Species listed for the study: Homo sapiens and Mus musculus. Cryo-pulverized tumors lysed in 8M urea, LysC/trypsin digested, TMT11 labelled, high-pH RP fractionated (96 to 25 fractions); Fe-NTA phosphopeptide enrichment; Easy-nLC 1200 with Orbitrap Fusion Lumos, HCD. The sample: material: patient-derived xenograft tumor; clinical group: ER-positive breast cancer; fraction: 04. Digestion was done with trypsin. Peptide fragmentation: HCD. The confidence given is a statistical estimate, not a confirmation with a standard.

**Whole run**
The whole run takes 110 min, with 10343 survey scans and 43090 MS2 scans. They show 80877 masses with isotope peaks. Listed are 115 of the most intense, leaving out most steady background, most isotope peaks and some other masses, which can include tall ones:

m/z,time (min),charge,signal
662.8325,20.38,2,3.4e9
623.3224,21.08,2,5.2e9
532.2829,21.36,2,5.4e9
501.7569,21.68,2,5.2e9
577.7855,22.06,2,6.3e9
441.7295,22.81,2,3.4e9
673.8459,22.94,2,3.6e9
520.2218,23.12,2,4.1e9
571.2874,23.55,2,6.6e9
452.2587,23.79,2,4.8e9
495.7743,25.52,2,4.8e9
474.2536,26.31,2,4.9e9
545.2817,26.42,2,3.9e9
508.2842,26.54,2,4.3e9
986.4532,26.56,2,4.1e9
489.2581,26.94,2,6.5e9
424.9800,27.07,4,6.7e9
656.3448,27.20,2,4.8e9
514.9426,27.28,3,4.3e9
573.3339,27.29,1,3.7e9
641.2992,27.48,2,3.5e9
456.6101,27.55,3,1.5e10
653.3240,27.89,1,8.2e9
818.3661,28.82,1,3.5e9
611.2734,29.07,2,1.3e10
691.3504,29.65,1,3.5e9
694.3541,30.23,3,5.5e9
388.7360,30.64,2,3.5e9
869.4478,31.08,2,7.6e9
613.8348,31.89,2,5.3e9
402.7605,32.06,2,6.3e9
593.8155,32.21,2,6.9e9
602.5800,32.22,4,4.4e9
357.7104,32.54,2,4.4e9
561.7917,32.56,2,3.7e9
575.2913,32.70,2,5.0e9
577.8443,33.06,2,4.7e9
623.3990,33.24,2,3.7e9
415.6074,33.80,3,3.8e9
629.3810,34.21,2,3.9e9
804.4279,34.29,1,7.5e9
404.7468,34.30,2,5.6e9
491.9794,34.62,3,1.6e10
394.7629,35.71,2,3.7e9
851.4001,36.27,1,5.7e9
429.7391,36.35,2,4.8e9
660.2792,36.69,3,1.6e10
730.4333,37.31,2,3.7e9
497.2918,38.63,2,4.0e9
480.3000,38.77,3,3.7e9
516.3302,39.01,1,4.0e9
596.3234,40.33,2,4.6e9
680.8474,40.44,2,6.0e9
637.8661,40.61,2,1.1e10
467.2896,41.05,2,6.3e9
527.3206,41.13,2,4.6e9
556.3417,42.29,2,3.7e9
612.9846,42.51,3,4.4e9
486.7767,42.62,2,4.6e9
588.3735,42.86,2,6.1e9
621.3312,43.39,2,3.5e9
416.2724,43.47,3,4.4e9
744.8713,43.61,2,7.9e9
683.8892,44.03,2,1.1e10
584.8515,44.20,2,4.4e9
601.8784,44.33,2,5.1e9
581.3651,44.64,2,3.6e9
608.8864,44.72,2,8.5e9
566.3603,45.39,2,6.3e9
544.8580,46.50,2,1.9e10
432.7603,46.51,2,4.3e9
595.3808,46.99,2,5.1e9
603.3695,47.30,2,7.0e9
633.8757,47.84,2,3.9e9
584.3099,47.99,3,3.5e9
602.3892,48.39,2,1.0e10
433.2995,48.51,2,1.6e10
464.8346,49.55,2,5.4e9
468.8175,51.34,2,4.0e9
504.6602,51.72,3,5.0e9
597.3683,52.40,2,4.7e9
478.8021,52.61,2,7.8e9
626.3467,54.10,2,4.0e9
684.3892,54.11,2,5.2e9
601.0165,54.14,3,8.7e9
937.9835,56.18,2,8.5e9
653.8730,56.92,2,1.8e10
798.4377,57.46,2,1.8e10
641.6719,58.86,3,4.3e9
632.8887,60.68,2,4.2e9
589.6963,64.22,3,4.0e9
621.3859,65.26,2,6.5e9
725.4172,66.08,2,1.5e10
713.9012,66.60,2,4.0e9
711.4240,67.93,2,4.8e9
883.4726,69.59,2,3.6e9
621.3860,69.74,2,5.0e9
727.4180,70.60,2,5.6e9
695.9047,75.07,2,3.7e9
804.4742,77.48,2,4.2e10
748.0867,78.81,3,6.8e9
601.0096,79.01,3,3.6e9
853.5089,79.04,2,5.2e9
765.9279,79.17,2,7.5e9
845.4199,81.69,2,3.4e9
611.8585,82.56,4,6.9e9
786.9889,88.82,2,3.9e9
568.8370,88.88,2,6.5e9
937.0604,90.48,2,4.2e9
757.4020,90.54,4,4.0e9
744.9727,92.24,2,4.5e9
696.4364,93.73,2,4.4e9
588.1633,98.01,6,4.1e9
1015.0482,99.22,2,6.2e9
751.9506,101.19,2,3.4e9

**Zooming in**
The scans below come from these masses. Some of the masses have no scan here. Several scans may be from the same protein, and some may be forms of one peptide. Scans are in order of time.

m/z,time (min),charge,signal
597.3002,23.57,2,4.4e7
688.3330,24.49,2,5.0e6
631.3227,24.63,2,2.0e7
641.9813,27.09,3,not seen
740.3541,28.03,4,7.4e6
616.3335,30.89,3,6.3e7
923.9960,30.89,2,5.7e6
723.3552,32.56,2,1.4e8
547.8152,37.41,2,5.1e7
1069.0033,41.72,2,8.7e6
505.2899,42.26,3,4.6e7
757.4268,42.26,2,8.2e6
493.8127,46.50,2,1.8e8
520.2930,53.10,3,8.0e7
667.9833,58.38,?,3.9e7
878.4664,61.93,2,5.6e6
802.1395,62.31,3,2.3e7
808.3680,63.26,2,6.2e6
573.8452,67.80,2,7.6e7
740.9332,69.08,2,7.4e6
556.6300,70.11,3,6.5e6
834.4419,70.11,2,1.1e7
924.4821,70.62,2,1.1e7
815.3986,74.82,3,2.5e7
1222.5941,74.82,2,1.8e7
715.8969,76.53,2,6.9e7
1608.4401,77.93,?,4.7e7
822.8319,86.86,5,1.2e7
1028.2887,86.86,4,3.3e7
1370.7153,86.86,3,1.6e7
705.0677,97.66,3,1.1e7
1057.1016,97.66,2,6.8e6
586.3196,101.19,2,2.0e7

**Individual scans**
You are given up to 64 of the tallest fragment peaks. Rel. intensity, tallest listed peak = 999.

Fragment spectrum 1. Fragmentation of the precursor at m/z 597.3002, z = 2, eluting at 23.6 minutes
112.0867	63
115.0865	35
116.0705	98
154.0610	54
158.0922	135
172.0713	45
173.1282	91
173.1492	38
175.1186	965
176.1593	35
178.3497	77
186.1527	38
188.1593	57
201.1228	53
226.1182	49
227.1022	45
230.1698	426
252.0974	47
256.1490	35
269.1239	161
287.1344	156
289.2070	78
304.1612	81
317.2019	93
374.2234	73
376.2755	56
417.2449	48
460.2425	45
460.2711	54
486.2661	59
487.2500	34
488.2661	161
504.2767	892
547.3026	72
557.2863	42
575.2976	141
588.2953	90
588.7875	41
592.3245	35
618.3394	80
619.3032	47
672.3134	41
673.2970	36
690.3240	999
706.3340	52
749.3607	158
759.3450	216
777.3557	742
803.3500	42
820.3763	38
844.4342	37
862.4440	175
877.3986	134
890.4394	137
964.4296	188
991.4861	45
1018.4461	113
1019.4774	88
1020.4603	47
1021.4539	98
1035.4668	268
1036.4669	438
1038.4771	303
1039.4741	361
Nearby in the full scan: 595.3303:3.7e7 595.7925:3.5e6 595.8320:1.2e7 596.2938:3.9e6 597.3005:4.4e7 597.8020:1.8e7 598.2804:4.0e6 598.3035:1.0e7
Shortlist:
* [TMT6plex]-SGNSDSIER (99%)
From: Aprataxin (APTX, Q7Z2E3, Homo sapiens)
Assignments: 690.3240 b5, 175.1186 y1, 504.2767 y4, 777.3557 b6, 230.1698 whole tag, 759.3450 b6-18, 862.4440 a7, 488.2661 b3, 749.3607 a6, 287.1344 y2-17, 575.2976 b4, 890.4394 b7, 158.0922 y1-17, 877.3986 y8, 317.2019 b1, 173.1282 int(SI-28), 588.2953 precursor-18(2+), 1019.4774 b8, 304.1612 y2, 289.2070 a1, 374.2234 b2, 547.3026 a4, 112.0867 immonium R-17, 486.2661 y4-18, 460.2711 a3, 201.1228 int(SI), 706.3340 y6, 417.2449 y3, 619.3032 y5, 172.0713 int(GN), 991.4861 a8, 557.2863 b4-18, 803.3500 y7-17, 672.3134 b5-18, 588.7875 precursor-17(2+), 820.3763 y7, 673.2970 b5-17, 487.2500 y4-17

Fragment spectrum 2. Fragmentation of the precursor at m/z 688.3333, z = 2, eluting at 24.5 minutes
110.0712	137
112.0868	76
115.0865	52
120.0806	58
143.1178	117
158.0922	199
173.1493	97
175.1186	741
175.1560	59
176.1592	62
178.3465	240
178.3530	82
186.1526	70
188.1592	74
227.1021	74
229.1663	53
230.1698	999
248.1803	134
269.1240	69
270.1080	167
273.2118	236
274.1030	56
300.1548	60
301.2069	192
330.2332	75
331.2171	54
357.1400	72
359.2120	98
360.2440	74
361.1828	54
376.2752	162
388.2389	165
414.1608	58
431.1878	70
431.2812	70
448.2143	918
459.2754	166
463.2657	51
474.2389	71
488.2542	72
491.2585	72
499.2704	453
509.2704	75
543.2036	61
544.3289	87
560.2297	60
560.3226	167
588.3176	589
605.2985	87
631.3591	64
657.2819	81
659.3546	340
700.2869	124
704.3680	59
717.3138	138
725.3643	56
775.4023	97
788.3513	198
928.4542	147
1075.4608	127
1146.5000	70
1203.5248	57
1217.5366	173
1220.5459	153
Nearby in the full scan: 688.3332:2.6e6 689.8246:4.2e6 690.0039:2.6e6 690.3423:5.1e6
Shortlist:
* [TMT6plex]-ASAEAPGDSGER (99%)
From: Zinc finger protein 511 (ZNF511, Q8NB15, Homo sapiens)
Assignments: 230.1698 whole tag, 448.2143 y4, 175.1186 y1, 588.3176 b4, 659.3546 b5, 273.2118 a1, 158.0922 y1-17, 788.3513 y8, 301.2069 b1, 560.3226 a4, 270.1080 int(PGD), 459.2754 b3, 388.2389 b2, 928.4542 b8, 717.3138 y7, 1075.4608 y11, 700.2869 y7-17, 112.0868 immonium R-17, 360.2440 a2, 357.1400 int(PGDS), 431.1878 y4-17, 431.2812 a3, 631.3591 a5, 543.2036 int(PGDSGE), 414.1608 int(PGDSG), 274.1030 int(SGE), 361.1828 y3

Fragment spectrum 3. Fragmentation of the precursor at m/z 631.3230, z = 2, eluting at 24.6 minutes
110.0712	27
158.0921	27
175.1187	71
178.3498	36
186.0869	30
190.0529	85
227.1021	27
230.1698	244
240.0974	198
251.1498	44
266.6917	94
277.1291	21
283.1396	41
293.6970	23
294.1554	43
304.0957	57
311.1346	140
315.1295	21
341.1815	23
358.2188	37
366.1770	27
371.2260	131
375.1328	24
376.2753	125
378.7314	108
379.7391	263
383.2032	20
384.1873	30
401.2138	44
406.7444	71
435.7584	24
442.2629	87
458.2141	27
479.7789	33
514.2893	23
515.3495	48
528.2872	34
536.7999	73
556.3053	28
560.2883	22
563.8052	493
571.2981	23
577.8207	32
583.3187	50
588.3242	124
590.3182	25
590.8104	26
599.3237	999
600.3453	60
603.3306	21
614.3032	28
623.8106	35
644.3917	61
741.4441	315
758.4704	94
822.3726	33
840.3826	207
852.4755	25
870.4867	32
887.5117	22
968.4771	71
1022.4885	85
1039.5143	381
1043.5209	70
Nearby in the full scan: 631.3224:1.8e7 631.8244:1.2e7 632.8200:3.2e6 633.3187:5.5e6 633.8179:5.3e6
Shortlist:
* [Acetyl]-M[Oxidation]NAEPERK[TMT6plex] (99%)
From: Biliverdin reductase A (BLVRA, P53004, Homo sapiens)
Assignments: 599.3237 precursor-64(2+), 741.4441 y4-17, 379.7391 y4(2+), 230.1698 whole tag, 240.0974 b2-64, 311.1346 b3-64, 371.2260 y4-17(2+), 376.2753 y1, 758.4704 y4, 190.0529 b1, 536.7999 y7(2+), 644.3917 y3-17, 304.0957 b2, 515.3495 y2-17, 528.2872 y7-17(2+), 479.7789 y6(2+), 822.3726 b7-64, 870.4867 y5-17, 375.1328 b3, 887.5117 y5, 315.1295 int(NAE), 383.2032 int(PER)

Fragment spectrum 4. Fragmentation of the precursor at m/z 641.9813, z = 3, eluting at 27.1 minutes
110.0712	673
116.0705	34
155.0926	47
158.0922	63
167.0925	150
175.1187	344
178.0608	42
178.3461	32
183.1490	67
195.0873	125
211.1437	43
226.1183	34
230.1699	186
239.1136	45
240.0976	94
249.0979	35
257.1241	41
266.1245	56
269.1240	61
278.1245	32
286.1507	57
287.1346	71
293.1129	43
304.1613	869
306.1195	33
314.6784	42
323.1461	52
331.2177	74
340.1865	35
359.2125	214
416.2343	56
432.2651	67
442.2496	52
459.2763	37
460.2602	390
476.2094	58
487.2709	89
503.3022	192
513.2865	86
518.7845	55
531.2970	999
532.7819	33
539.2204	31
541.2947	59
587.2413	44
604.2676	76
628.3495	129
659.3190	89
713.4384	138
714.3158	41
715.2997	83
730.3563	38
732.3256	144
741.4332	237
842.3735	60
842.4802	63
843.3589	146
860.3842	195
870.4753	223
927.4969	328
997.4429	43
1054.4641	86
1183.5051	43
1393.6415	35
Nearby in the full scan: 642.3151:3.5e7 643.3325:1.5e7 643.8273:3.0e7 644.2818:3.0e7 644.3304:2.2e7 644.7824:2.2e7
Shortlist:
* [TMT6plex]-ETAPLEGHQQQGDER (99%)
From: Y-box-binding protein 2 (YBX2, Q9Y2T7, Homo sapiens)
Assignments: 531.2970 b3, 304.1613 y2, 110.0712 immonium H, 460.2602 b2, 175.1187 y1, 927.4969 b7, 741.4332 b5, 870.4753 b6, 359.2125 b1, 860.3842 y7, 503.3022 a3, 230.1699 whole tag, 167.0925 int(GH-28), 843.3589 y7-17, 732.3256 y6, 713.4384 a5, 628.3495 b4, 195.0873 int(GH), 1054.4641 y9, 513.2865 b3-18, 715.2997 y6-17, 604.2676 y5, 331.2177 a1, 287.1346 y2-17, 432.2651 a2, 183.1490 int(PL-28), 158.0922 y1-17, 842.4802 a6, 842.3735 y7-18, 476.2094 y4, 286.1507 y2-18, 266.1245 int(HQ), 323.1461 int(GHQ), 442.2496 b2-18, 587.2413 y5-17, 997.4429 y8, 211.1437 int(PL), 1183.5051 y10, 257.1241 int(QQ), 714.3158 y6-18, 1393.6415 y12, 340.1865 int(PLE), 532.7819 b8(2+)

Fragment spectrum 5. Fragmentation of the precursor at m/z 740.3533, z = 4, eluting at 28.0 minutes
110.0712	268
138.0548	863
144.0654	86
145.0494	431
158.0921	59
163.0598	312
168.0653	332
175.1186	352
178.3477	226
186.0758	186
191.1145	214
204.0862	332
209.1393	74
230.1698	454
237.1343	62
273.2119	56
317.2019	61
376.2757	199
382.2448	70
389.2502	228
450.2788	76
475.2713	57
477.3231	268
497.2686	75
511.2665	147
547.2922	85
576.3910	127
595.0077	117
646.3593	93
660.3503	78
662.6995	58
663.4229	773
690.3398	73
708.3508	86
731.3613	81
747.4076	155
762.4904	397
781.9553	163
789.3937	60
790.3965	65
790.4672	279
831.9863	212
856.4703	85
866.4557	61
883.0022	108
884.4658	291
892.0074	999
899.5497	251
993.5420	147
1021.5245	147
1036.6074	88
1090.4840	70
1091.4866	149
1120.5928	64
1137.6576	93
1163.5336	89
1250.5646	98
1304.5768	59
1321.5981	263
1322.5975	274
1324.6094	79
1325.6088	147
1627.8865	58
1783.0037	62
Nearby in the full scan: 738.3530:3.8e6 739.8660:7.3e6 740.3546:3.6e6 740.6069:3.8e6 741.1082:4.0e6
Shortlist:
* [TMT6plex]-N[Glycan:HexNAc2Hex6]VTHHVSVTK[TMT6plex] (90%)
From: Isoform 8 of SUN domain-containing protein 1 (SUN1, O94901-9, Homo sapiens) (or a close relative)
Assignments: 892.0074 Y1(2+), 138.0548 HexNAc fragment oxonium, 663.4229 y4, 230.1698 whole tag, 762.4904 y5, 204.0862 HexNAc oxonium, 168.0653 HexNAc-2H2O oxonium, 790.4672 Y0(2+), 110.0712 immonium H, 477.3231 y2, 899.5497 y6, 376.2757 y1, 186.0758 HexNAc-H2O oxonium, 993.5420 Y2(2+), 576.3910 y3, 595.0077 Y1(3+), 1137.6576 y8, 1036.6074 y7, 144.0654 HexNAc fragment oxonium, 450.2788 y6(2+), 209.1393 int(HV-28), 1783.0037 Y1, 237.1343 int(HV), 662.6995 Y2(3+)

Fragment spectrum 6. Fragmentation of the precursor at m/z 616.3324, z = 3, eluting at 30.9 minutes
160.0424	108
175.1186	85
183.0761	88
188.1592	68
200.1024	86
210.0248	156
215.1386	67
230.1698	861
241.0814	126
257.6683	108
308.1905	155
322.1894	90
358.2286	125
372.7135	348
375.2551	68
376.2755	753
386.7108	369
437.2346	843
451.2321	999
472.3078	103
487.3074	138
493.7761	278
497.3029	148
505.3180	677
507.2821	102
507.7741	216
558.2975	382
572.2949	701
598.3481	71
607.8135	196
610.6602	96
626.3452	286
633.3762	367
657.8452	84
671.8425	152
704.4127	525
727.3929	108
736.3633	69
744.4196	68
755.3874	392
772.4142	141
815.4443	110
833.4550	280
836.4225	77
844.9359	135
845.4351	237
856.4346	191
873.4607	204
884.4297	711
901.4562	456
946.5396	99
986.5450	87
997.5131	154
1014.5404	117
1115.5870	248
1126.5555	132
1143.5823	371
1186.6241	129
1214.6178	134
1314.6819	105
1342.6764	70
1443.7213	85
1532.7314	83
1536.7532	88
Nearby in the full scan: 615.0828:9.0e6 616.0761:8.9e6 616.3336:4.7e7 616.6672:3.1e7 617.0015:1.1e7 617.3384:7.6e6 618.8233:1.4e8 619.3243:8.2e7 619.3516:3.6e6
Shortlist:
* [TMT6plex]-QREEEIEAQEK[TMT6plex] (99%)
From: DnaJ homolog subfamily C member 8 (DNAJC8, O75937, Homo sapiens)
Assignments: 451.2321 b5(2+), 230.1698 whole tag, 376.2755 y1, 884.4297 b5-17, 572.2949 b7(2+), 505.3180 y2, 704.4127 y4, 901.4562 b5, 755.3874 b4-17, 1143.5823 b7, 386.7108 b4(2+), 633.3762 y3, 626.3452 b3-17, 833.4550 y5, 1115.5870 a7, 507.7741 b6(2+), 873.4607 a5, 607.8135 b8(2+), 997.5131 b6-17, 671.8425 b9(2+), 497.3029 b2-17, 772.4142 b4, 487.3074 y2-18, 1214.6178 b8, 1126.5555 b7-17, 1186.6241 y8-18, 358.2286 b1, 1014.5404 b6, 815.4443 y5-18, 257.6683 b2(2+), 1314.6819 a9, 946.5396 y6, 610.6602 precursor-17(3+), 322.1894 b3(2+), 986.5450 a6, 200.1024 int(AQ), 1342.6764 b9, 736.3633 b10(2+), 744.4196 a4

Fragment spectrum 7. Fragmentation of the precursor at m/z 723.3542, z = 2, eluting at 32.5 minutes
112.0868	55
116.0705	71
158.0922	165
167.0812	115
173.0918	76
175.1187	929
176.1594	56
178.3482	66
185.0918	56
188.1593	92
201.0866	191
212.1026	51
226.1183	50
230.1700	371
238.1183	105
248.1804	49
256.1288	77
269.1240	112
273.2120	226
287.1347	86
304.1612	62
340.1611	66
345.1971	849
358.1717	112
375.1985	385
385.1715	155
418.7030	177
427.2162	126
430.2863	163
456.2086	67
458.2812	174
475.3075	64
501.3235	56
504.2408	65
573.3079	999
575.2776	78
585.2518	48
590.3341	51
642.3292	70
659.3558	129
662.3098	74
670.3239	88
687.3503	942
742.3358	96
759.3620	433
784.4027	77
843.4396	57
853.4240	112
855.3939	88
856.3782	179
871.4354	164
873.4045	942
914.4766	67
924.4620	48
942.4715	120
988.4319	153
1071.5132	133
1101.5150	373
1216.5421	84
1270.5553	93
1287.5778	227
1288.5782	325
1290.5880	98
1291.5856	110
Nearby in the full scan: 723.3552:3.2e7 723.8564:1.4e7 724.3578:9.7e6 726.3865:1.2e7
Shortlist:
* [TMT6plex]-DIDNPSAEAER (99%)
From: Perilipin-1 (Plin1, Q8CGN5, Mus musculus)
Assignments: 573.3079 b3, 687.3503 b4, 873.4045 y8, 175.1187 y1, 345.1971 b1, 759.3620 y7, 375.1985 y3, 1101.5150 y10, 230.1700 whole tag, 201.0866 int(AE), 856.3782 y8-17, 458.2812 b2, 158.0922 y1-17, 871.4354 b6, 430.2863 a2, 385.1715 int(PSAE), 988.4319 y9, 1071.5132 b8, 659.3558 a4, 942.4715 b7, 167.0812 int(PS-18), 358.1717 y3-17, 853.4240 b6-18, 238.1183 int(PSA-18), 742.3358 y7-17, 855.3939 y8-18, 670.3239 b4-17, 287.1347 y2-17, 575.2776 y5, 784.4027 b5, 256.1288 int(PSA), 173.0918 int(AE-28), 662.3098 y6, 914.4766 a7, 456.2086 int(PSAEA), 504.2408 y4, 304.1612 y2, 843.4396 a6, 185.0918 int(PS), 112.0868 immonium R-17, 212.1026 int(NP), 924.4620 b7-18, 585.2518 int(PSAEAE)

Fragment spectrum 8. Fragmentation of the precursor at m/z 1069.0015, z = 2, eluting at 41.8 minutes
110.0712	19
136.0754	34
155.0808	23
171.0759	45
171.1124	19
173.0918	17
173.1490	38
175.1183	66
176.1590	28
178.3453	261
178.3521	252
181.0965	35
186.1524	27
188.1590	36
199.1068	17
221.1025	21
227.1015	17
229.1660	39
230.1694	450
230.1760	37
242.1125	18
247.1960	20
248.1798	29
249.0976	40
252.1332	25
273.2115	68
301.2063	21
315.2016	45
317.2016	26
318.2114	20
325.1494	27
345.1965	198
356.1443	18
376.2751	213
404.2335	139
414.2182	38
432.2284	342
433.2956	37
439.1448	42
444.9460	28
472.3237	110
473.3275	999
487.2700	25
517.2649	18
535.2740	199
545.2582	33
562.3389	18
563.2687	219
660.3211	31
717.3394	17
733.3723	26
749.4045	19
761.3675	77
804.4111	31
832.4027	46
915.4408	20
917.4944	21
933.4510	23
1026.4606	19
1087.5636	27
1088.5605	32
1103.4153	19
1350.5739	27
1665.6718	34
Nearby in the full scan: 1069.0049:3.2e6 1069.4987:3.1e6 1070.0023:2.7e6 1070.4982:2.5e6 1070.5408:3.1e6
Shortlist:
* [TMT6plex]-DSMPTATEGDDEADPK[TMT6plex] (99%)
From: Selenocysteine-specific elongation factor (Eefsec, Q9JHW4, Mus musculus)
Assignments: 473.3275 y2, 230.1694 whole tag, 432.2284 b2, 563.2687 b3, 376.2751 y1, 535.2740 a3, 345.1965 b1, 404.2335 a2, 761.3675 b5, 832.4027 b6, 414.2182 b2-18, 181.0965 int(PT-18), 545.2582 b3-18, 660.3211 b4, 804.4111 a6, 317.2016 a1, 733.3723 a5, 155.0808 int(TA-18), 933.4510 b7, 915.4408 b7-18, 171.1124 int(PT-28), 199.1068 int(PT), 173.0918 int(TA)

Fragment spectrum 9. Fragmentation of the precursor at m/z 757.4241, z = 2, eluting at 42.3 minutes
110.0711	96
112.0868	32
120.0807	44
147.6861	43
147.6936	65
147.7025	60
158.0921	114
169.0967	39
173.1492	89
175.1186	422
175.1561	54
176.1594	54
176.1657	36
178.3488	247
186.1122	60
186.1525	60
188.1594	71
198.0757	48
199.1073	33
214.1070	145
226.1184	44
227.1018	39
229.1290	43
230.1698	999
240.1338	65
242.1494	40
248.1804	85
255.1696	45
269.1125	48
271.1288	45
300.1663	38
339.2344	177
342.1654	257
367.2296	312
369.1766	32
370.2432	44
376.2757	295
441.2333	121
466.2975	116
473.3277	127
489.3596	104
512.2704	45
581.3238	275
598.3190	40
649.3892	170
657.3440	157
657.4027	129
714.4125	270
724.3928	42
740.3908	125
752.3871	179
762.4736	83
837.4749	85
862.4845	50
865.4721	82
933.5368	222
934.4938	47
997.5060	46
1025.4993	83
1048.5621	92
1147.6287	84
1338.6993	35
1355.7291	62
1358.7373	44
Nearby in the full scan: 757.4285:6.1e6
Shortlist:
* [TMT6plex]-HVDGNLC[Carbamidomethyl]IK[TMT6plex] (90%)
From: Signal recognition particle 9 kDa protein (Srp9, P49962, Mus musculus)
Assignments: 230.1698 whole tag, 367.2296 b1, 376.2757 y1, 581.3238 b3, 933.5368 y6, 752.3871 b5, 339.2344 a1, 649.3892 y3, 466.2975 b2, 489.3596 y2, 110.0711 immonium H, 1048.5621 y7, 837.4749 a6, 1147.6287 y8, 762.4736 y4, 1025.4993 b7, 865.4721 b6, 997.5060 a7, 724.3928 a5

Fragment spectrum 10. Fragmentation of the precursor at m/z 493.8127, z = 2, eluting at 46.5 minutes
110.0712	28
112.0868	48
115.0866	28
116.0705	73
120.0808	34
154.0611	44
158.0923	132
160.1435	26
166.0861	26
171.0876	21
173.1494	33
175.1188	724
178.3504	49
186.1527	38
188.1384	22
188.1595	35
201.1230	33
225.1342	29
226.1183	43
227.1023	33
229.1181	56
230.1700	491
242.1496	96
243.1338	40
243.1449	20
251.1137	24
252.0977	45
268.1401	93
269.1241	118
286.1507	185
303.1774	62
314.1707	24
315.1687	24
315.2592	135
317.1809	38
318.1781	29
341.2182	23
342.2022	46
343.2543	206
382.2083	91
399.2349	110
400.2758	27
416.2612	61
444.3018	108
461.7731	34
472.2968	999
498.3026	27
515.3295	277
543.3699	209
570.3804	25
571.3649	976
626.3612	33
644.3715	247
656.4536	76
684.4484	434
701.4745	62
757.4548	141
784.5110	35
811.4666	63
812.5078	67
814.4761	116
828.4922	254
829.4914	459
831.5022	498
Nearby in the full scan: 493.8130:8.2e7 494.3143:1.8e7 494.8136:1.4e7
Shortlist:
* [TMT6plex]-IEVLGAR (85%)
* [TMT6plex]-LEVLGAR (10%)
Mass alone cannot separate the I and L versions.
From: 1-phosphatidylinositol 4,5-bisphosphate phosphodiesterase gamma-1 (PLCG1, P19174, Homo sapiens) (or a close relative)
Assignments (top candidate): 472.2968 b2, 571.3649 b3, 175.1188 y1, 230.1700 whole tag, 684.4484 b4, 515.3295 y5, 644.3715 y6, 543.3699 a3, 343.2543 b1, 286.1507 y3-17, 315.2592 a1, 158.0923 y1-17, 399.2349 y4-17, 444.3018 a2, 242.1496 int(LGA), 656.4536 a4, 812.5078 b6, 303.1774 y3, 416.2612 y4, 229.1181 int(EV), 112.0868 immonium R-17, 342.2022 int(EVL), 784.5110 a6, 626.3612 y6-18, 201.1230 int(EV-28), 498.3026 y5-17, 341.2182 int(VLGA)

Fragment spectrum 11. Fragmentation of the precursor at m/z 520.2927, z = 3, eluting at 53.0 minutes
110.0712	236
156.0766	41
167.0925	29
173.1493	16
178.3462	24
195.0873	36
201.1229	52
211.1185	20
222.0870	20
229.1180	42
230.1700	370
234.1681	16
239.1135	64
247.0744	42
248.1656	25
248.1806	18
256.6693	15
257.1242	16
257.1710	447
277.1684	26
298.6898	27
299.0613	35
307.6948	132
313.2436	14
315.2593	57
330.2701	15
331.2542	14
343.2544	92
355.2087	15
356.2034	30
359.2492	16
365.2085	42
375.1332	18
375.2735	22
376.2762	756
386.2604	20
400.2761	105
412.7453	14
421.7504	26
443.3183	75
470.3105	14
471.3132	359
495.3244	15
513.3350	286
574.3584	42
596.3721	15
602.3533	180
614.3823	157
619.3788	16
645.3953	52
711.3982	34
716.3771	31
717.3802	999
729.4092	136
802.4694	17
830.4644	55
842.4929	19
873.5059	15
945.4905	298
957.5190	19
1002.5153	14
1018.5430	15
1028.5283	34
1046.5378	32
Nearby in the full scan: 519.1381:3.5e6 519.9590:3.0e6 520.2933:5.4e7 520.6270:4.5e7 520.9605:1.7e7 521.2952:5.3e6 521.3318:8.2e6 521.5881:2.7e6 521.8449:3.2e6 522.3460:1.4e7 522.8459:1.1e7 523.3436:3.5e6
Shortlist:
* [TMT6plex]-LGAMDIDTHK[TMT6plex] (99%)
From: WD repeat-containing protein 43 (WDR43, Q15061, Homo sapiens)
Assignments: 717.3802 b5, 376.2762 y1, 257.1710 y2(2+), 230.1700 whole tag, 471.3132 b3, 945.4905 b7, 513.3350 y2, 110.0712 immonium H, 602.3533 b4, 614.3823 y3, 729.4092 y4, 307.6948 y3(2+), 400.2761 b2, 343.2544 b1, 443.3183 a3, 239.1135 int(TH), 315.2593 a1, 830.4644 b6, 201.1229 int(DI-28), 229.1180 int(DI), 574.3584 a4, 365.2085 y4(2+), 247.0744 int(MD), 711.3982 y4-18, 1028.5283 b8-18, 1046.5378 b8, 356.2034 y4-18(2+), 298.6898 y3-18(2+), 421.7504 y5(2+), 211.1185 int(TH-28), 957.5190 y6, 842.4929 y5, 375.1332 int(GAMD), 802.4694 a6, 359.2492 y1-17, 1018.5430 a8, 495.3244 y2-18, 596.3721 y3-18, 412.7453 y5-18(2+)

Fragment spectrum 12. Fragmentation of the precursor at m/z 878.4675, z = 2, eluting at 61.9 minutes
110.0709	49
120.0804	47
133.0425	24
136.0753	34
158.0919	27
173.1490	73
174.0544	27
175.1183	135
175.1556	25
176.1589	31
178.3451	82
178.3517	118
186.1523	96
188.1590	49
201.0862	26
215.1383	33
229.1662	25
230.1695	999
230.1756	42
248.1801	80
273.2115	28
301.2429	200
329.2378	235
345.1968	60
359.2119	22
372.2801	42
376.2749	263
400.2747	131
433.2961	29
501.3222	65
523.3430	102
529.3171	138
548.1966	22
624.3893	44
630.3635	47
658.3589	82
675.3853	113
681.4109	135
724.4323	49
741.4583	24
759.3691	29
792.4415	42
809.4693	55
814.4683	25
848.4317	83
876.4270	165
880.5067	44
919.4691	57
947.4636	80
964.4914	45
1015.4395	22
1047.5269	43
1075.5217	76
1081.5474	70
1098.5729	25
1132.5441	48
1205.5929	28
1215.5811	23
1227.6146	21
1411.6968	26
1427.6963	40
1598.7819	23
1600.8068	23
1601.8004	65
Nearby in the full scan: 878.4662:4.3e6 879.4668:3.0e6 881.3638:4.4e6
Shortlist:
* [TMT6plex]-VAEEW[Dioxidation]AQGTFK[TMT6plex] (90%)
From: Argininosuccinate lyase (ASL, P04424, Homo sapiens)
Assignments: 230.1695 whole tag, 376.2749 y1, 329.2378 b1, 301.2429 a1, 876.4270 b5, 529.3171 b3, 681.4109 y4, 400.2747 b2, 523.3430 y2, 848.4317 a5, 658.3589 b4, 947.4636 b6, 1075.5217 b7, 1081.5474 y7-17, 501.3222 a3, 919.4691 a6, 809.4693 y5, 1132.5441 b8, 120.0804 immonium F, 630.3635 a4, 624.3893 y3, 880.5067 y6, 1047.5269 a7, 792.4415 y5-17, 372.2801 a2, 1427.6963 y10, 201.0862 int(AE), 1098.5729 y7, 1215.5811 b9-18, 548.1966 int(AEEW[Dioxidation]), 1227.6146 y8

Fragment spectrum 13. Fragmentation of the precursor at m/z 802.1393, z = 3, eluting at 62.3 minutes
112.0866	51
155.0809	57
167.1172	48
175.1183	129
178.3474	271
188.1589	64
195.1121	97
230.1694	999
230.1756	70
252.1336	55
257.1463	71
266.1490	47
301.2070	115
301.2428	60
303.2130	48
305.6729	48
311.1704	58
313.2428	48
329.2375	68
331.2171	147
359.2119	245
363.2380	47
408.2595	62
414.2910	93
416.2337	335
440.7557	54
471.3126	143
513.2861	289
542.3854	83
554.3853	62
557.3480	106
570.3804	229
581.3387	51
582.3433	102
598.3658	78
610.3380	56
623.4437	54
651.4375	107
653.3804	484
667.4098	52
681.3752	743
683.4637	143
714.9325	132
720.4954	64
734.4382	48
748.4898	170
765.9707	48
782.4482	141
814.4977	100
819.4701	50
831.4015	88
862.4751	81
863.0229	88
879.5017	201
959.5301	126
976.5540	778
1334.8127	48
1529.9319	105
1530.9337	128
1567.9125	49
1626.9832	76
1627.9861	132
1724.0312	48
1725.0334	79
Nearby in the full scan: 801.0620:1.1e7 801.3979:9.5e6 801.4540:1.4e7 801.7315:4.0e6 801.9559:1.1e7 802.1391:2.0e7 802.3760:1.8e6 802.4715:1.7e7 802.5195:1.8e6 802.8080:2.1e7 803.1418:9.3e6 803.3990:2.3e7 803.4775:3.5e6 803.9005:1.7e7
Shortlist:
* [TMT6plex]-EGPPAPPPVK[TMT6plex]PPPSPVNIR (99%)
From: WAS/WASL-interacting protein family member 2 (WIPF2, Q8TF74, Homo sapiens)
Assignments: 230.1694 whole tag, 976.5540 y9, 681.3752 b5, 653.3804 a5, 416.2337 b2, 513.2861 b3, 359.2119 b1, 879.5017 y8, 748.4898 int(PPPVK[TMT6plex]), 331.2171 a1, 782.4482 y7, 714.9325 b10(2+), 1627.9861 y13 13C, 175.1183 y1, 1530.9337 y12 13C, 959.5301 y9-17, 651.4375 int(PPVK[TMT6plex]), 1529.9319 y12, 582.3433 a4, 195.1121 int(PP), 862.4751 y8-17, 1725.0334 y14 13C, 598.3658 y5, 1626.9832 y13, 554.3853 int(PVK[TMT6plex]), 311.1704 int(PVN), 155.0809 int(GP), 610.3380 b4, 252.1336 int(GPP), 667.4098 y10(2+), 112.0866 immonium R-17, 581.3387 y5-17, 1724.0312 y14, 167.1172 int(PP-28), 266.1490 int(PPA)

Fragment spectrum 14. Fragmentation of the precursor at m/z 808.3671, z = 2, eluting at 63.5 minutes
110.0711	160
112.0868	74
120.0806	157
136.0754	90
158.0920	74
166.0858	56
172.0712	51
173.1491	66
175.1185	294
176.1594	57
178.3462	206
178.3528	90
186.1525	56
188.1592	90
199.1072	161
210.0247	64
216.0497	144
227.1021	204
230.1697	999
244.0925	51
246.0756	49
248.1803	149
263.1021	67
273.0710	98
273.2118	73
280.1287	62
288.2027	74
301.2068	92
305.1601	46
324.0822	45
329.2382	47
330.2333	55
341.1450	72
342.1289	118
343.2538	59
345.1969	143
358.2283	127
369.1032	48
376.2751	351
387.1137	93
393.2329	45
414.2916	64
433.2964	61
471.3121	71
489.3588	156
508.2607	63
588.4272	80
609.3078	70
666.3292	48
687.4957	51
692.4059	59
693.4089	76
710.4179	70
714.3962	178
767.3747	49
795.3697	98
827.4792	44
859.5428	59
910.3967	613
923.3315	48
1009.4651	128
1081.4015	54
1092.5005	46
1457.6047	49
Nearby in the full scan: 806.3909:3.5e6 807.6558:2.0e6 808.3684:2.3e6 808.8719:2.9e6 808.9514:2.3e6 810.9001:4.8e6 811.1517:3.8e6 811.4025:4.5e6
Shortlist:
* [TMT6plex]-DYTGEDVTPENF (99%)
From: Legumain (Lgmn, O89017, Mus musculus)
Assignments: 230.1697 whole tag, 910.3967 b6, 120.0806 immonium F, 345.1969 b1, 1009.4651 b7, 795.3697 b5, 136.0754 immonium Y, 341.1450 int(PEN), 609.3078 b3, 263.1021 y2-17, 508.2607 b2, 280.1287 y2, 166.0858 y1, 767.3747 a5, 666.3292 b4, 1092.5005 b8-18

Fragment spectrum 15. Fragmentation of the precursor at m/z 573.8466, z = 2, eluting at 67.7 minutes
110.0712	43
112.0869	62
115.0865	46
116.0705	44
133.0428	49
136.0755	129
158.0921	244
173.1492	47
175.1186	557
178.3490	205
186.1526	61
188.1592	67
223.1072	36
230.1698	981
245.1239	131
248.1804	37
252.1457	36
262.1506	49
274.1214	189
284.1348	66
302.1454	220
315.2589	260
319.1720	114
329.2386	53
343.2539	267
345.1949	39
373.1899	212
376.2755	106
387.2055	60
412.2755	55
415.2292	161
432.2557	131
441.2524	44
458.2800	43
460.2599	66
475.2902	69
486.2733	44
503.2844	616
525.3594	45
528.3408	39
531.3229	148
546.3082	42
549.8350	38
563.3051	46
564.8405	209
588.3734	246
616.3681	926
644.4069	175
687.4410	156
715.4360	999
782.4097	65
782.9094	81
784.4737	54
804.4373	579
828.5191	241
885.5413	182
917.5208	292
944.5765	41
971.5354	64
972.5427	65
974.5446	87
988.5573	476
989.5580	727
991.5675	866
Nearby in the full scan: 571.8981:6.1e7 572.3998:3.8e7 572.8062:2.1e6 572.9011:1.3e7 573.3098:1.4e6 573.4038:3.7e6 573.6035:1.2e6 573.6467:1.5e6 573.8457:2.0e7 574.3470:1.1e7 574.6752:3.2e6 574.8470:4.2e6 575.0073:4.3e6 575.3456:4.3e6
Shortlist:
* [TMT6plex]-LC[Carbamidomethyl]LVIGSR (99%)
From: Selenocysteine-specific elongation factor (Eefsec, Q9JHW4, Mus musculus)
Assignments: 715.4360 b4, 230.1698 whole tag, 616.3681 b3, 503.2844 b2, 804.4373 y7, 175.1186 y1, 343.2539 b1, 315.2589 a1, 588.3734 a3, 158.0921 y1-17, 828.5191 b5, 302.1454 y3-17, 373.1899 int(C[Carbamidomethyl]LV), 564.8405 precursor-18(2+), 274.1214 int(C[Carbamidomethyl]L), 885.5413 b6, 644.4069 y6, 415.2292 y4-17, 687.4410 a4, 531.3229 y5, 432.2557 y4, 245.1239 y2-17, 319.1720 y3, 475.2902 a2, 112.0869 immonium R-17, 262.1506 y2, 133.0428 immonium C(cam), 486.2733 int(C[Carbamidomethyl]LVI)

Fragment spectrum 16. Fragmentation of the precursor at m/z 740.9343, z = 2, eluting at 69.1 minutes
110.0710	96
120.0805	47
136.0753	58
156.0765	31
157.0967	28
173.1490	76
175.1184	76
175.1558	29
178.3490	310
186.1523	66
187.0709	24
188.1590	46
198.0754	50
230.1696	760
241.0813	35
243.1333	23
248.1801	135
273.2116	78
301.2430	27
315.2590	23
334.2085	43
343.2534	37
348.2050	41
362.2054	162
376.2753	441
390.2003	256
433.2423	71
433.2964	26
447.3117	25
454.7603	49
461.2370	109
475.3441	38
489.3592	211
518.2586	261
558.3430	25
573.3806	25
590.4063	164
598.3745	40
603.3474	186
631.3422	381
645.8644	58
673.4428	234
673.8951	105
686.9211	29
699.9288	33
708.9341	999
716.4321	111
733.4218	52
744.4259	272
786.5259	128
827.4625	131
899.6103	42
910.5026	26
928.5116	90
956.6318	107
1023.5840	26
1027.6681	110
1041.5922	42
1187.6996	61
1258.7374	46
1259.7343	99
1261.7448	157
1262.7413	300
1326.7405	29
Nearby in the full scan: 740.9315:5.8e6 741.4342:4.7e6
Shortlist:
* [TMT6plex]-C[Carbamidomethyl]AGLLM[Oxidation]TLK[TMT6plex] (99%)
From: Argininosuccinate lyase (ASL, P04424, Homo sapiens)
Assignments: 708.9341 precursor-64(2+), 230.1696 whole tag, 376.2753 y1, 631.3422 b4, 744.4259 b5, 518.2586 b3, 390.2003 b1, 673.4428 y4-64, 489.3592 y2, 603.3474 a4, 590.4063 y3, 362.2054 a1, 827.4625 b6-64, 786.5259 y5-64, 716.4321 a5, 1027.6681 y8-64, 461.2370 b2, 956.6318 y7-64, 928.5116 b7-64, 433.2423 a2, 1041.5922 b8-64, 899.6103 y6-64, 573.3806 y3-17

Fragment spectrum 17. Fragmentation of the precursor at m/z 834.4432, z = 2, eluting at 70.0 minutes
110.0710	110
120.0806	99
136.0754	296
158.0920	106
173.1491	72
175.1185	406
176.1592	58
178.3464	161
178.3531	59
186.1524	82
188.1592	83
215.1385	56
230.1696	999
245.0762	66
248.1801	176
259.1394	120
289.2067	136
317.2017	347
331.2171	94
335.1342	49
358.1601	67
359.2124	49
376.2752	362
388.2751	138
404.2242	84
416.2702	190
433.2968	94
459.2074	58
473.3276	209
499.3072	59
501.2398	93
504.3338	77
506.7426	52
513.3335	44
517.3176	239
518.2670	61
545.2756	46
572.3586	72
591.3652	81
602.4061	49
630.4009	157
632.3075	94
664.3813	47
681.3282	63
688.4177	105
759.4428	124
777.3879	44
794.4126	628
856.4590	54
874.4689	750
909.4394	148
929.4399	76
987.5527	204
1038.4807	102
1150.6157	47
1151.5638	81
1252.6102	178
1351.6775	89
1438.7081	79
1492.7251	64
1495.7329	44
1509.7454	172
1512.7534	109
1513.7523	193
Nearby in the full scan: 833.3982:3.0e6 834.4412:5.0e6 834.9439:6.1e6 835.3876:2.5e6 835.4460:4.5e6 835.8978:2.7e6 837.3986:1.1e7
Shortlist:
* [TMT6plex]-SVTLEDLYNGATR (99%)
From: DnaJ homolog subfamily A member 1 (DNAJA1, P31689, Homo sapiens)
Assignments: 230.1696 whole tag, 874.4689 b6, 794.4126 y7, 175.1185 y1, 317.2017 b1, 136.0754 immonium Y, 517.3176 b3, 987.5527 b7, 416.2702 b2, 1252.6102 y11, 630.4009 b4, 909.4394 y8, 388.2751 a2, 289.2067 a1, 759.4428 b5, 259.1394 y2-17, 158.0920 y1-17, 1038.4807 y9, 501.2398 y5-17, 1351.6775 y12, 404.2242 y4, 1151.5638 y10, 358.1601 int(LED), 245.0762 int(ED), 681.3282 y6, 518.2670 y5, 499.3072 b3-18, 459.2074 int(TLED), 215.1385 int(TL), 856.4590 b6-18, 602.4061 a4, 335.1342 int(YNG), 1150.6157 b8, 777.3879 y7-17

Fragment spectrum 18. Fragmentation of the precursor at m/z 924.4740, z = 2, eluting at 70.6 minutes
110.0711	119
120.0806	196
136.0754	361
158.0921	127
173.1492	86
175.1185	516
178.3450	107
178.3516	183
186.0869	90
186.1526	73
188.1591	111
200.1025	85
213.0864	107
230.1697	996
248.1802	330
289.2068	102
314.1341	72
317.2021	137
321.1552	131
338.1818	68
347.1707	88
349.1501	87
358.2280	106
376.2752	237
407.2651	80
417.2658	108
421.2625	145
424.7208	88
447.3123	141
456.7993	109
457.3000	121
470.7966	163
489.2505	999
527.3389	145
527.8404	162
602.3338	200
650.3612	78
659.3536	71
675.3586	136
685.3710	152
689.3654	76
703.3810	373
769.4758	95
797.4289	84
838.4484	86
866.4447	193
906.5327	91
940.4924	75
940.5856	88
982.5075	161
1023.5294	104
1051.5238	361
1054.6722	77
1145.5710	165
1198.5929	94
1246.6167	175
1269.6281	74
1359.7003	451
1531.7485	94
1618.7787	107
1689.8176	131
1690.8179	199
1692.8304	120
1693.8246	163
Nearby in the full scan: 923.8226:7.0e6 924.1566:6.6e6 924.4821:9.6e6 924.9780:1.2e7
Shortlist:
* [TMT6plex]-SGDITYGQFAQLYR (99%)
From: 1-phosphatidylinositol 4,5-bisphosphate phosphodiesterase gamma-1 (PLCG1, P19174, Homo sapiens)
Assignments: 489.2505 b3, 230.1697 whole tag, 175.1185 y1, 1359.7003 y11, 703.3810 b5, 136.0754 immonium Y, 1051.5238 b8, 602.3338 b4, 120.0806 immonium F, 866.4447 b6, 1246.6167 y10, 1145.5710 y9, 982.5075 y8, 685.3710 b5-18, 317.2021 b1, 321.1552 y2-17, 158.0921 y1-17, 1023.5294 a8, 289.2068 a1, 1198.5929 b9, 1531.7485 y13, 186.0869 int(GQ), 347.1707 int(QFA), 349.1501 int(YGQ), 838.4484 a6, 200.1025 int(AQ), 797.4289 y6, 650.3612 y5, 1269.6281 b10, 338.1818 y2

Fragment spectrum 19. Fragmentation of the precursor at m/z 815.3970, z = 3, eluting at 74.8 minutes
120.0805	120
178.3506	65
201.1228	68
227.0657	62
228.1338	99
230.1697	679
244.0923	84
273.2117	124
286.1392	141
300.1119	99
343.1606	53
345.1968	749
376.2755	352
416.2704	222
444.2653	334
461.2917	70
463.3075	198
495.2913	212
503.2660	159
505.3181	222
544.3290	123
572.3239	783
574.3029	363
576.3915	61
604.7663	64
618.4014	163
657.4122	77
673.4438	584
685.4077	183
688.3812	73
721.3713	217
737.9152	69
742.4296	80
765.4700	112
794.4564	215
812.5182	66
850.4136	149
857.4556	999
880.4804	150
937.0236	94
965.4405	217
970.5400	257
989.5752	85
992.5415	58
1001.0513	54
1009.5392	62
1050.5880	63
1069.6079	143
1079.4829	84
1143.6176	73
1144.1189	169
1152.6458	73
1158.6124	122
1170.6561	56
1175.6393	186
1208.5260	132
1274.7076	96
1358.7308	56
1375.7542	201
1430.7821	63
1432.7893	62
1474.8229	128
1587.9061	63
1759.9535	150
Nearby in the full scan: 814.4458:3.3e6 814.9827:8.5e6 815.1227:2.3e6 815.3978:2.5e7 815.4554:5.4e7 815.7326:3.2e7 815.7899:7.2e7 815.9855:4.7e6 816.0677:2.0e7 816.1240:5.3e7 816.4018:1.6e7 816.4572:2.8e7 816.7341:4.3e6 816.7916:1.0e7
Shortlist:
* [TMT6plex]-DSAAFEDNEVQDEFLEK[TMT6plex] (99%)
From: Tyrosine-protein kinase BAZ1B (BAZ1B, Q9UIG0, Homo sapiens)
Assignments: 345.1968 b1, 230.1697 whole tag, 574.3029 b4, 376.2755 y1, 505.3181 y2, 721.3713 b5, 965.4405 b7, 618.4014 y3, 503.2660 b3, 850.4136 b6, 1208.5260 b9, 120.0805 immonium F, 765.4700 y4, 1079.4829 b8, 1009.5392 y6, 343.1606 int(NEV)
Probable second peptide in the scan: [TMT6plex]-DVQIGDIVTVGEC[Carbamidomethyl]RPLSK[TMT6plex] (3+), giving 444.2653 b2, 463.3075 y2, 572.3239 b3, 576.3915 y3, 673.4438 y4, 685.4077 b4, 742.4296 b5, 857.4556 b6, 970.5400 b7, 989.5752 y6, 1069.6079 b8, 1170.6561 b9, 1175.6393 y8, 1274.7076 y9, 1375.7542 y10, 1474.8229 y11, 1587.9061 y12, 1759.9535 y14

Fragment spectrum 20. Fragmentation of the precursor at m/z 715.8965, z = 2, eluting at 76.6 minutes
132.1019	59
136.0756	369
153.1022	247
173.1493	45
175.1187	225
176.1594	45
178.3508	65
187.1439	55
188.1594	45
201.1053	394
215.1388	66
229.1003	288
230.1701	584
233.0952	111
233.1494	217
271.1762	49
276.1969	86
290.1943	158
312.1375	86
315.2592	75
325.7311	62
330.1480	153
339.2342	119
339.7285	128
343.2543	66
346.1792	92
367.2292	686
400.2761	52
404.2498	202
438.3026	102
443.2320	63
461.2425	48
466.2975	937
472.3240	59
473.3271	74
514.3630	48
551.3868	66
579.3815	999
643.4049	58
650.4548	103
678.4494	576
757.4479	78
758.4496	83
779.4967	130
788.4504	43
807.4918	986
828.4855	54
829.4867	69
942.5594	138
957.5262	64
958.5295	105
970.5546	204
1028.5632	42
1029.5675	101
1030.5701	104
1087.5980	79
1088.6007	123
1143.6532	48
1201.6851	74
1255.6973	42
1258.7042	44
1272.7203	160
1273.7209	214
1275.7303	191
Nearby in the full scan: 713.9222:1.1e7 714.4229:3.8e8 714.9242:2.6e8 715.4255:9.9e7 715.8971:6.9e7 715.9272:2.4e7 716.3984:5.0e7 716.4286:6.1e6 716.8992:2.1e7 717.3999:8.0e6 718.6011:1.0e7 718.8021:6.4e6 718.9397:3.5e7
Shortlist:
* [TMT6plex]-HVLVEYPMTL (99%)
From: Biliverdin reductase A (BLVRA, P53004, Homo sapiens)
Assignments: 579.3815 b3, 807.4918 b5, 466.2975 b2, 367.2292 b1, 230.1701 whole tag, 678.4494 b4, 201.1053 int(PM-28), 136.0756 immonium Y, 229.1003 int(PM), 233.1494 y2, 970.5546 b6, 404.2498 b5(2+), 330.1480 int(PMT), 942.5594 a6, 779.4967 a5, 339.2342 a1, 233.0952 int(MT), 650.4548 a4, 438.3026 a2, 346.1792 y3-18, 312.1375 int(PMT-18), 215.1388 y2-18, 551.3868 a3, 443.2320 y4-18, 132.1019 y1, 461.2425 y4

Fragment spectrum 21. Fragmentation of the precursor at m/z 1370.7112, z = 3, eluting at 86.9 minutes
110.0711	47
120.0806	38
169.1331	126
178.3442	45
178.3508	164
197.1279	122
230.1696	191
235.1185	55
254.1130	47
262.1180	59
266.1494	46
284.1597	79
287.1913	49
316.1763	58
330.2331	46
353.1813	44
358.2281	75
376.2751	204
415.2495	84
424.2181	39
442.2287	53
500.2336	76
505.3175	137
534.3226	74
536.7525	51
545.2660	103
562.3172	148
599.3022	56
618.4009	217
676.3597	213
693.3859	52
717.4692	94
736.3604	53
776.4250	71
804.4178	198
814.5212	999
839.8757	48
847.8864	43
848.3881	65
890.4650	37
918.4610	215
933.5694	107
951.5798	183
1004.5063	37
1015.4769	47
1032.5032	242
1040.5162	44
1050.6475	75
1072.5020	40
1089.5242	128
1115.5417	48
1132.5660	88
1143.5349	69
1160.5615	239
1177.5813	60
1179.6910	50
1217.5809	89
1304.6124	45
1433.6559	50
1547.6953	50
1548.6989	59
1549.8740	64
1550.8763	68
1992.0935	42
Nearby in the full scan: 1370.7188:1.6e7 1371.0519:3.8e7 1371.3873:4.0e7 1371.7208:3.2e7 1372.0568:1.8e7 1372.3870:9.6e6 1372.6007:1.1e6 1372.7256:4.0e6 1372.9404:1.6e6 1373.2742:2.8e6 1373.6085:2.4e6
Shortlist:
* [TMT6plex]-GAGFNQNNGAGSENFGLGVVPVSASPSSVEVHPVLEK[TMT6plex] (99%)
From: YTH domain-containing family protein 3 (YTHDF3, Q7Z739, Homo sapiens)
Assignments: 814.5212 y5, 1032.5032 b8, 1160.5615 b10, 618.4009 y3, 918.4610 b7, 676.3597 b5, 376.2751 y1, 804.4178 b6, 230.1696 whole tag, 951.5798 y6, 562.3172 b4, 505.3175 y2, 1089.5242 b9, 169.1331 int(VP-28), 197.1279 int(VP), 933.5694 y6-18, 717.4692 y4, 1217.5809 b11, 1132.5660 a10, 415.2495 b3, 284.1597 int(PVS), 500.2336 int(PSSVE), 1050.6475 y7, 358.2281 b2, 534.3226 a4, 776.4250 a6, 1143.5349 b10-17, 1550.8763 y12 13C, 1549.8740 y12, 1548.6989 b14 13C, 262.1180 int(FN), 599.3022 int(PSSVEV), 235.1185 int(HP), 442.2287 int(PVSAS), 1547.6953 b14, 1179.6910 y8, 1433.6559 b13, 287.1913 b1, 110.0711 immonium H, 1015.4769 b8-17, 266.1494 int(PVS-18), 330.2331 a2, 1304.6124 b12, 1072.5020 b9-17, 120.0806 immonium F, 1004.5063 a8, 890.4650 a7

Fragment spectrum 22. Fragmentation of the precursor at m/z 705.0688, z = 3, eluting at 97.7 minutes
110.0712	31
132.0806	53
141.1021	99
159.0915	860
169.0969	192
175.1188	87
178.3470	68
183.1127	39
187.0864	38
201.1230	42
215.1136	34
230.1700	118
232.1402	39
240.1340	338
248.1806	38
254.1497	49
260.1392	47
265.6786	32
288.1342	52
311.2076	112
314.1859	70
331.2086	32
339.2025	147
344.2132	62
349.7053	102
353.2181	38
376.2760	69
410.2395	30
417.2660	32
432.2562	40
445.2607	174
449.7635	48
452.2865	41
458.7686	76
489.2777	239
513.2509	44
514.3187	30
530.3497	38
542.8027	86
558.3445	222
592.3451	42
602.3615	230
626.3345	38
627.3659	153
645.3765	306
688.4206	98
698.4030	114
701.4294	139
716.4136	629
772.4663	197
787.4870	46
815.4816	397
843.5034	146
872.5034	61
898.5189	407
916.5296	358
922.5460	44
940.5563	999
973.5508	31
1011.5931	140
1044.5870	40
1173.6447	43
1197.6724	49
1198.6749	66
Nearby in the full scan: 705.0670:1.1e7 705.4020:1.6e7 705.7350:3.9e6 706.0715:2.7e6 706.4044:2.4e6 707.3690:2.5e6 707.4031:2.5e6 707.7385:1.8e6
Shortlist:
* [TMT6plex]-NTISAVTWAPAAVLGTVGR (99%)
From: Perilipin-1 (Plin1, Q8CGN5, Mus musculus)
Assignments: 940.5563 y10, 159.0915 immonium W, 716.4136 b5, 898.5189 b7-18, 815.4816 b6, 916.5296 b7, 240.1340 int(APA), 645.3765 b4, 489.2777 y5, 602.3615 y6, 558.3445 b3, 772.4663 y8, 169.0969 int(AP), 445.2607 b2, 627.3659 b4-18, 339.2025 int(PAAV), 843.5034 y9, 1011.5931 y11, 701.4294 y7, 230.1700 whole tag, 698.4030 b5-18, 141.1021 int(AP-28), 688.4206 a5, 175.1188 y1, 314.1859 y3-17, 1198.6749 y12 13C, 344.2132 b1, 288.1342 int(TW), 1197.6724 y12, 260.1392 int(TW-28), 787.4870 a6, 922.5460 y10-18, 1173.6447 b9, 201.1230 int(IS), 452.2865 int(PAAVL), 432.2562 y4, 183.1127 int(IS-18), 232.1402 y2, 530.3497 a3, 215.1136 y2-17, 417.2660 a2, 331.2086 y3

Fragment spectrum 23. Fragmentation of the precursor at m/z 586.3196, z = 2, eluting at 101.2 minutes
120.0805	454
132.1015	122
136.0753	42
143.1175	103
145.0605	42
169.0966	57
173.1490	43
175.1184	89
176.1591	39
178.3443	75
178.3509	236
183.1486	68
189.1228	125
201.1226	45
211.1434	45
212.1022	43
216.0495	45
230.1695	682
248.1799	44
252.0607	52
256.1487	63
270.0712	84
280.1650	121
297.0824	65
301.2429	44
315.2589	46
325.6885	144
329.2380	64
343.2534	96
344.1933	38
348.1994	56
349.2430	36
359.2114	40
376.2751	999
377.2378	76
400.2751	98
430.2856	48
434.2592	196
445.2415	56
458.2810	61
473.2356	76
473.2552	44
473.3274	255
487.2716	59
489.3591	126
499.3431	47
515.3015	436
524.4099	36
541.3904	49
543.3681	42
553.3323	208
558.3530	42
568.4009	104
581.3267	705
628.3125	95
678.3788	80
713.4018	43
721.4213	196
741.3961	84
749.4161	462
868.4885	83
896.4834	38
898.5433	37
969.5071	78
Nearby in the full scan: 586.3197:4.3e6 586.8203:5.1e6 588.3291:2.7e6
Shortlist:
* [TMT6plex]-FGFPAFSGI (99%)
From: Biliverdin reductase A (BLVRA, P53004, Homo sapiens)
Assignments: 581.3267 b3, 230.1695 whole tag, 749.4161 b5, 120.0805 immonium F, 553.3323 a3, 434.2592 b2, 721.4213 a5, 189.1228 y2, 132.1015 y1, 868.4885 a6, 678.3788 b4, 377.2378 b1, 896.4834 b6, 349.2430 a1

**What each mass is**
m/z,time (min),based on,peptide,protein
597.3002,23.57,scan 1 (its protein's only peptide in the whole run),[TMT6plex]-SGNSDSIER,APTX (rests on one peptide)
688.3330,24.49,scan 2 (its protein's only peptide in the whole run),[TMT6plex]-ASAEAPGDSGER,ZNF511 (rests on one peptide)
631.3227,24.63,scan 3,[Acetyl]-M[Oxidation]NAEPERK[TMT6plex],BLVRA
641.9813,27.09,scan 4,[TMT6plex]-ETAPLEGHQQQGDER,YBX2
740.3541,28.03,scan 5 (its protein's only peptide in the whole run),[TMT6plex]-N[Glycan:HexNAc2Hex6]VTHHVSVTK[TMT6plex],SUN1 (or a close relative) (rests on one peptide)
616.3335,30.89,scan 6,[TMT6plex]-QREEEIEAQEK[TMT6plex],DNAJC8
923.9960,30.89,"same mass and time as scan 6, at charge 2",[TMT6plex]-QREEEIEAQEK[TMT6plex],DNAJC8
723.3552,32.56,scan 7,[TMT6plex]-DIDNPSAEAER,Plin1
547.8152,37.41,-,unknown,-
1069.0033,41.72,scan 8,[TMT6plex]-DSMPTATEGDDEADPK[TMT6plex],Eefsec
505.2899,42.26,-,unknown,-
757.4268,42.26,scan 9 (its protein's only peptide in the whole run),[TMT6plex]-HVDGNLC[Carbamidomethyl]IK[TMT6plex],Srp9 (rests on one peptide)
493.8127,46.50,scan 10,[TMT6plex]-IEVLGAR,PLCG1 (or a close relative)
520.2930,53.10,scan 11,[TMT6plex]-LGAMDIDTHK[TMT6plex],WDR43
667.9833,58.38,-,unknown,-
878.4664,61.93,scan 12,[TMT6plex]-VAEEW[Dioxidation]AQGTFK[TMT6plex],ASL
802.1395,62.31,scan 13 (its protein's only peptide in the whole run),[TMT6plex]-EGPPAPPPVK[TMT6plex]PPPSPVNIR,WIPF2 (rests on one peptide)
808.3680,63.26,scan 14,[TMT6plex]-DYTGEDVTPENF,Lgmn
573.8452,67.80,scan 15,[TMT6plex]-LC[Carbamidomethyl]LVIGSR,Eefsec
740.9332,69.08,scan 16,[TMT6plex]-C[Carbamidomethyl]AGLLM[Oxidation]TLK[TMT6plex],ASL
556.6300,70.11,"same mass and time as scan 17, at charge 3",[TMT6plex]-SVTLEDLYNGATR,DNAJA1
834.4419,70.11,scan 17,[TMT6plex]-SVTLEDLYNGATR,DNAJA1
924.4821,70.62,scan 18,[TMT6plex]-SGDITYGQFAQLYR,PLCG1
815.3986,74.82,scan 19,[TMT6plex]-DSAAFEDNEVQDEFLEK[TMT6plex],BAZ1B
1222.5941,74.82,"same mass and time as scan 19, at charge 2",[TMT6plex]-DSAAFEDNEVQDEFLEK[TMT6plex],BAZ1B
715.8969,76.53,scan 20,[TMT6plex]-HVLVEYPMTL,BLVRA
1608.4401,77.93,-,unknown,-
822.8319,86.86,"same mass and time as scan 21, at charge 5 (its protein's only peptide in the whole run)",[TMT6plex]-GAGFNQNNGAGSENFGLGVVPVSASPSSVEVHPVLEK[TMT6plex],YTHDF3 (rests on one peptide)
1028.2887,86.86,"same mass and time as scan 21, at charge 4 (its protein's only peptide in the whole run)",[TMT6plex]-GAGFNQNNGAGSENFGLGVVPVSASPSSVEVHPVLEK[TMT6plex],YTHDF3 (rests on one peptide)
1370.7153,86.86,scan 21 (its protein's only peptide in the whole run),[TMT6plex]-GAGFNQNNGAGSENFGLGVVPVSASPSSVEVHPVLEK[TMT6plex],YTHDF3 (rests on one peptide)
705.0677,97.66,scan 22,[TMT6plex]-NTISAVTWAPAAVLGTVGR,Plin1
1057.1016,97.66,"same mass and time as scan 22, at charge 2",[TMT6plex]-NTISAVTWAPAAVLGTVGR,Plin1
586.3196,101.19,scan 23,[TMT6plex]-FGFPAFSGI,BLVRA

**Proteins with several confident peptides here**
- Scans 3, 20 and 23: 3 peptides of Biliverdin reductase A (BLVRA, P53004, Homo sapiens). These scans cover residues 1-8, 93-102 and 162-170 of its 296 residues.
- Scans 7 and 22: 2 peptides of Perilipin-1 (Plin1, Q8CGN5, Mus musculus). These scans cover residues 347-365 and 420-430 of its 517 residues.
- Scans 8 and 15: 2 peptides of Selenocysteine-specific elongation factor (Eefsec, Q9JHW4, Mus musculus). These scans cover residues 369-384 and 412-419 of its 583 residues.
- Scans 10 and 18: 2 peptides of 1-phosphatidylinositol 4,5-bisphosphate phosphodiesterase gamma-1 (PLCG1, P19174, Homo sapiens). These scans cover residues 205-218 and 1092-1098 of its 1290 residues. 1 of the peptides could also come from a close relative.
- Scans 12 and 16: 2 peptides of Argininosuccinate lyase (ASL, P04424, Homo sapiens). These scans cover residues 70-80 and 307-315 of its 464 residues.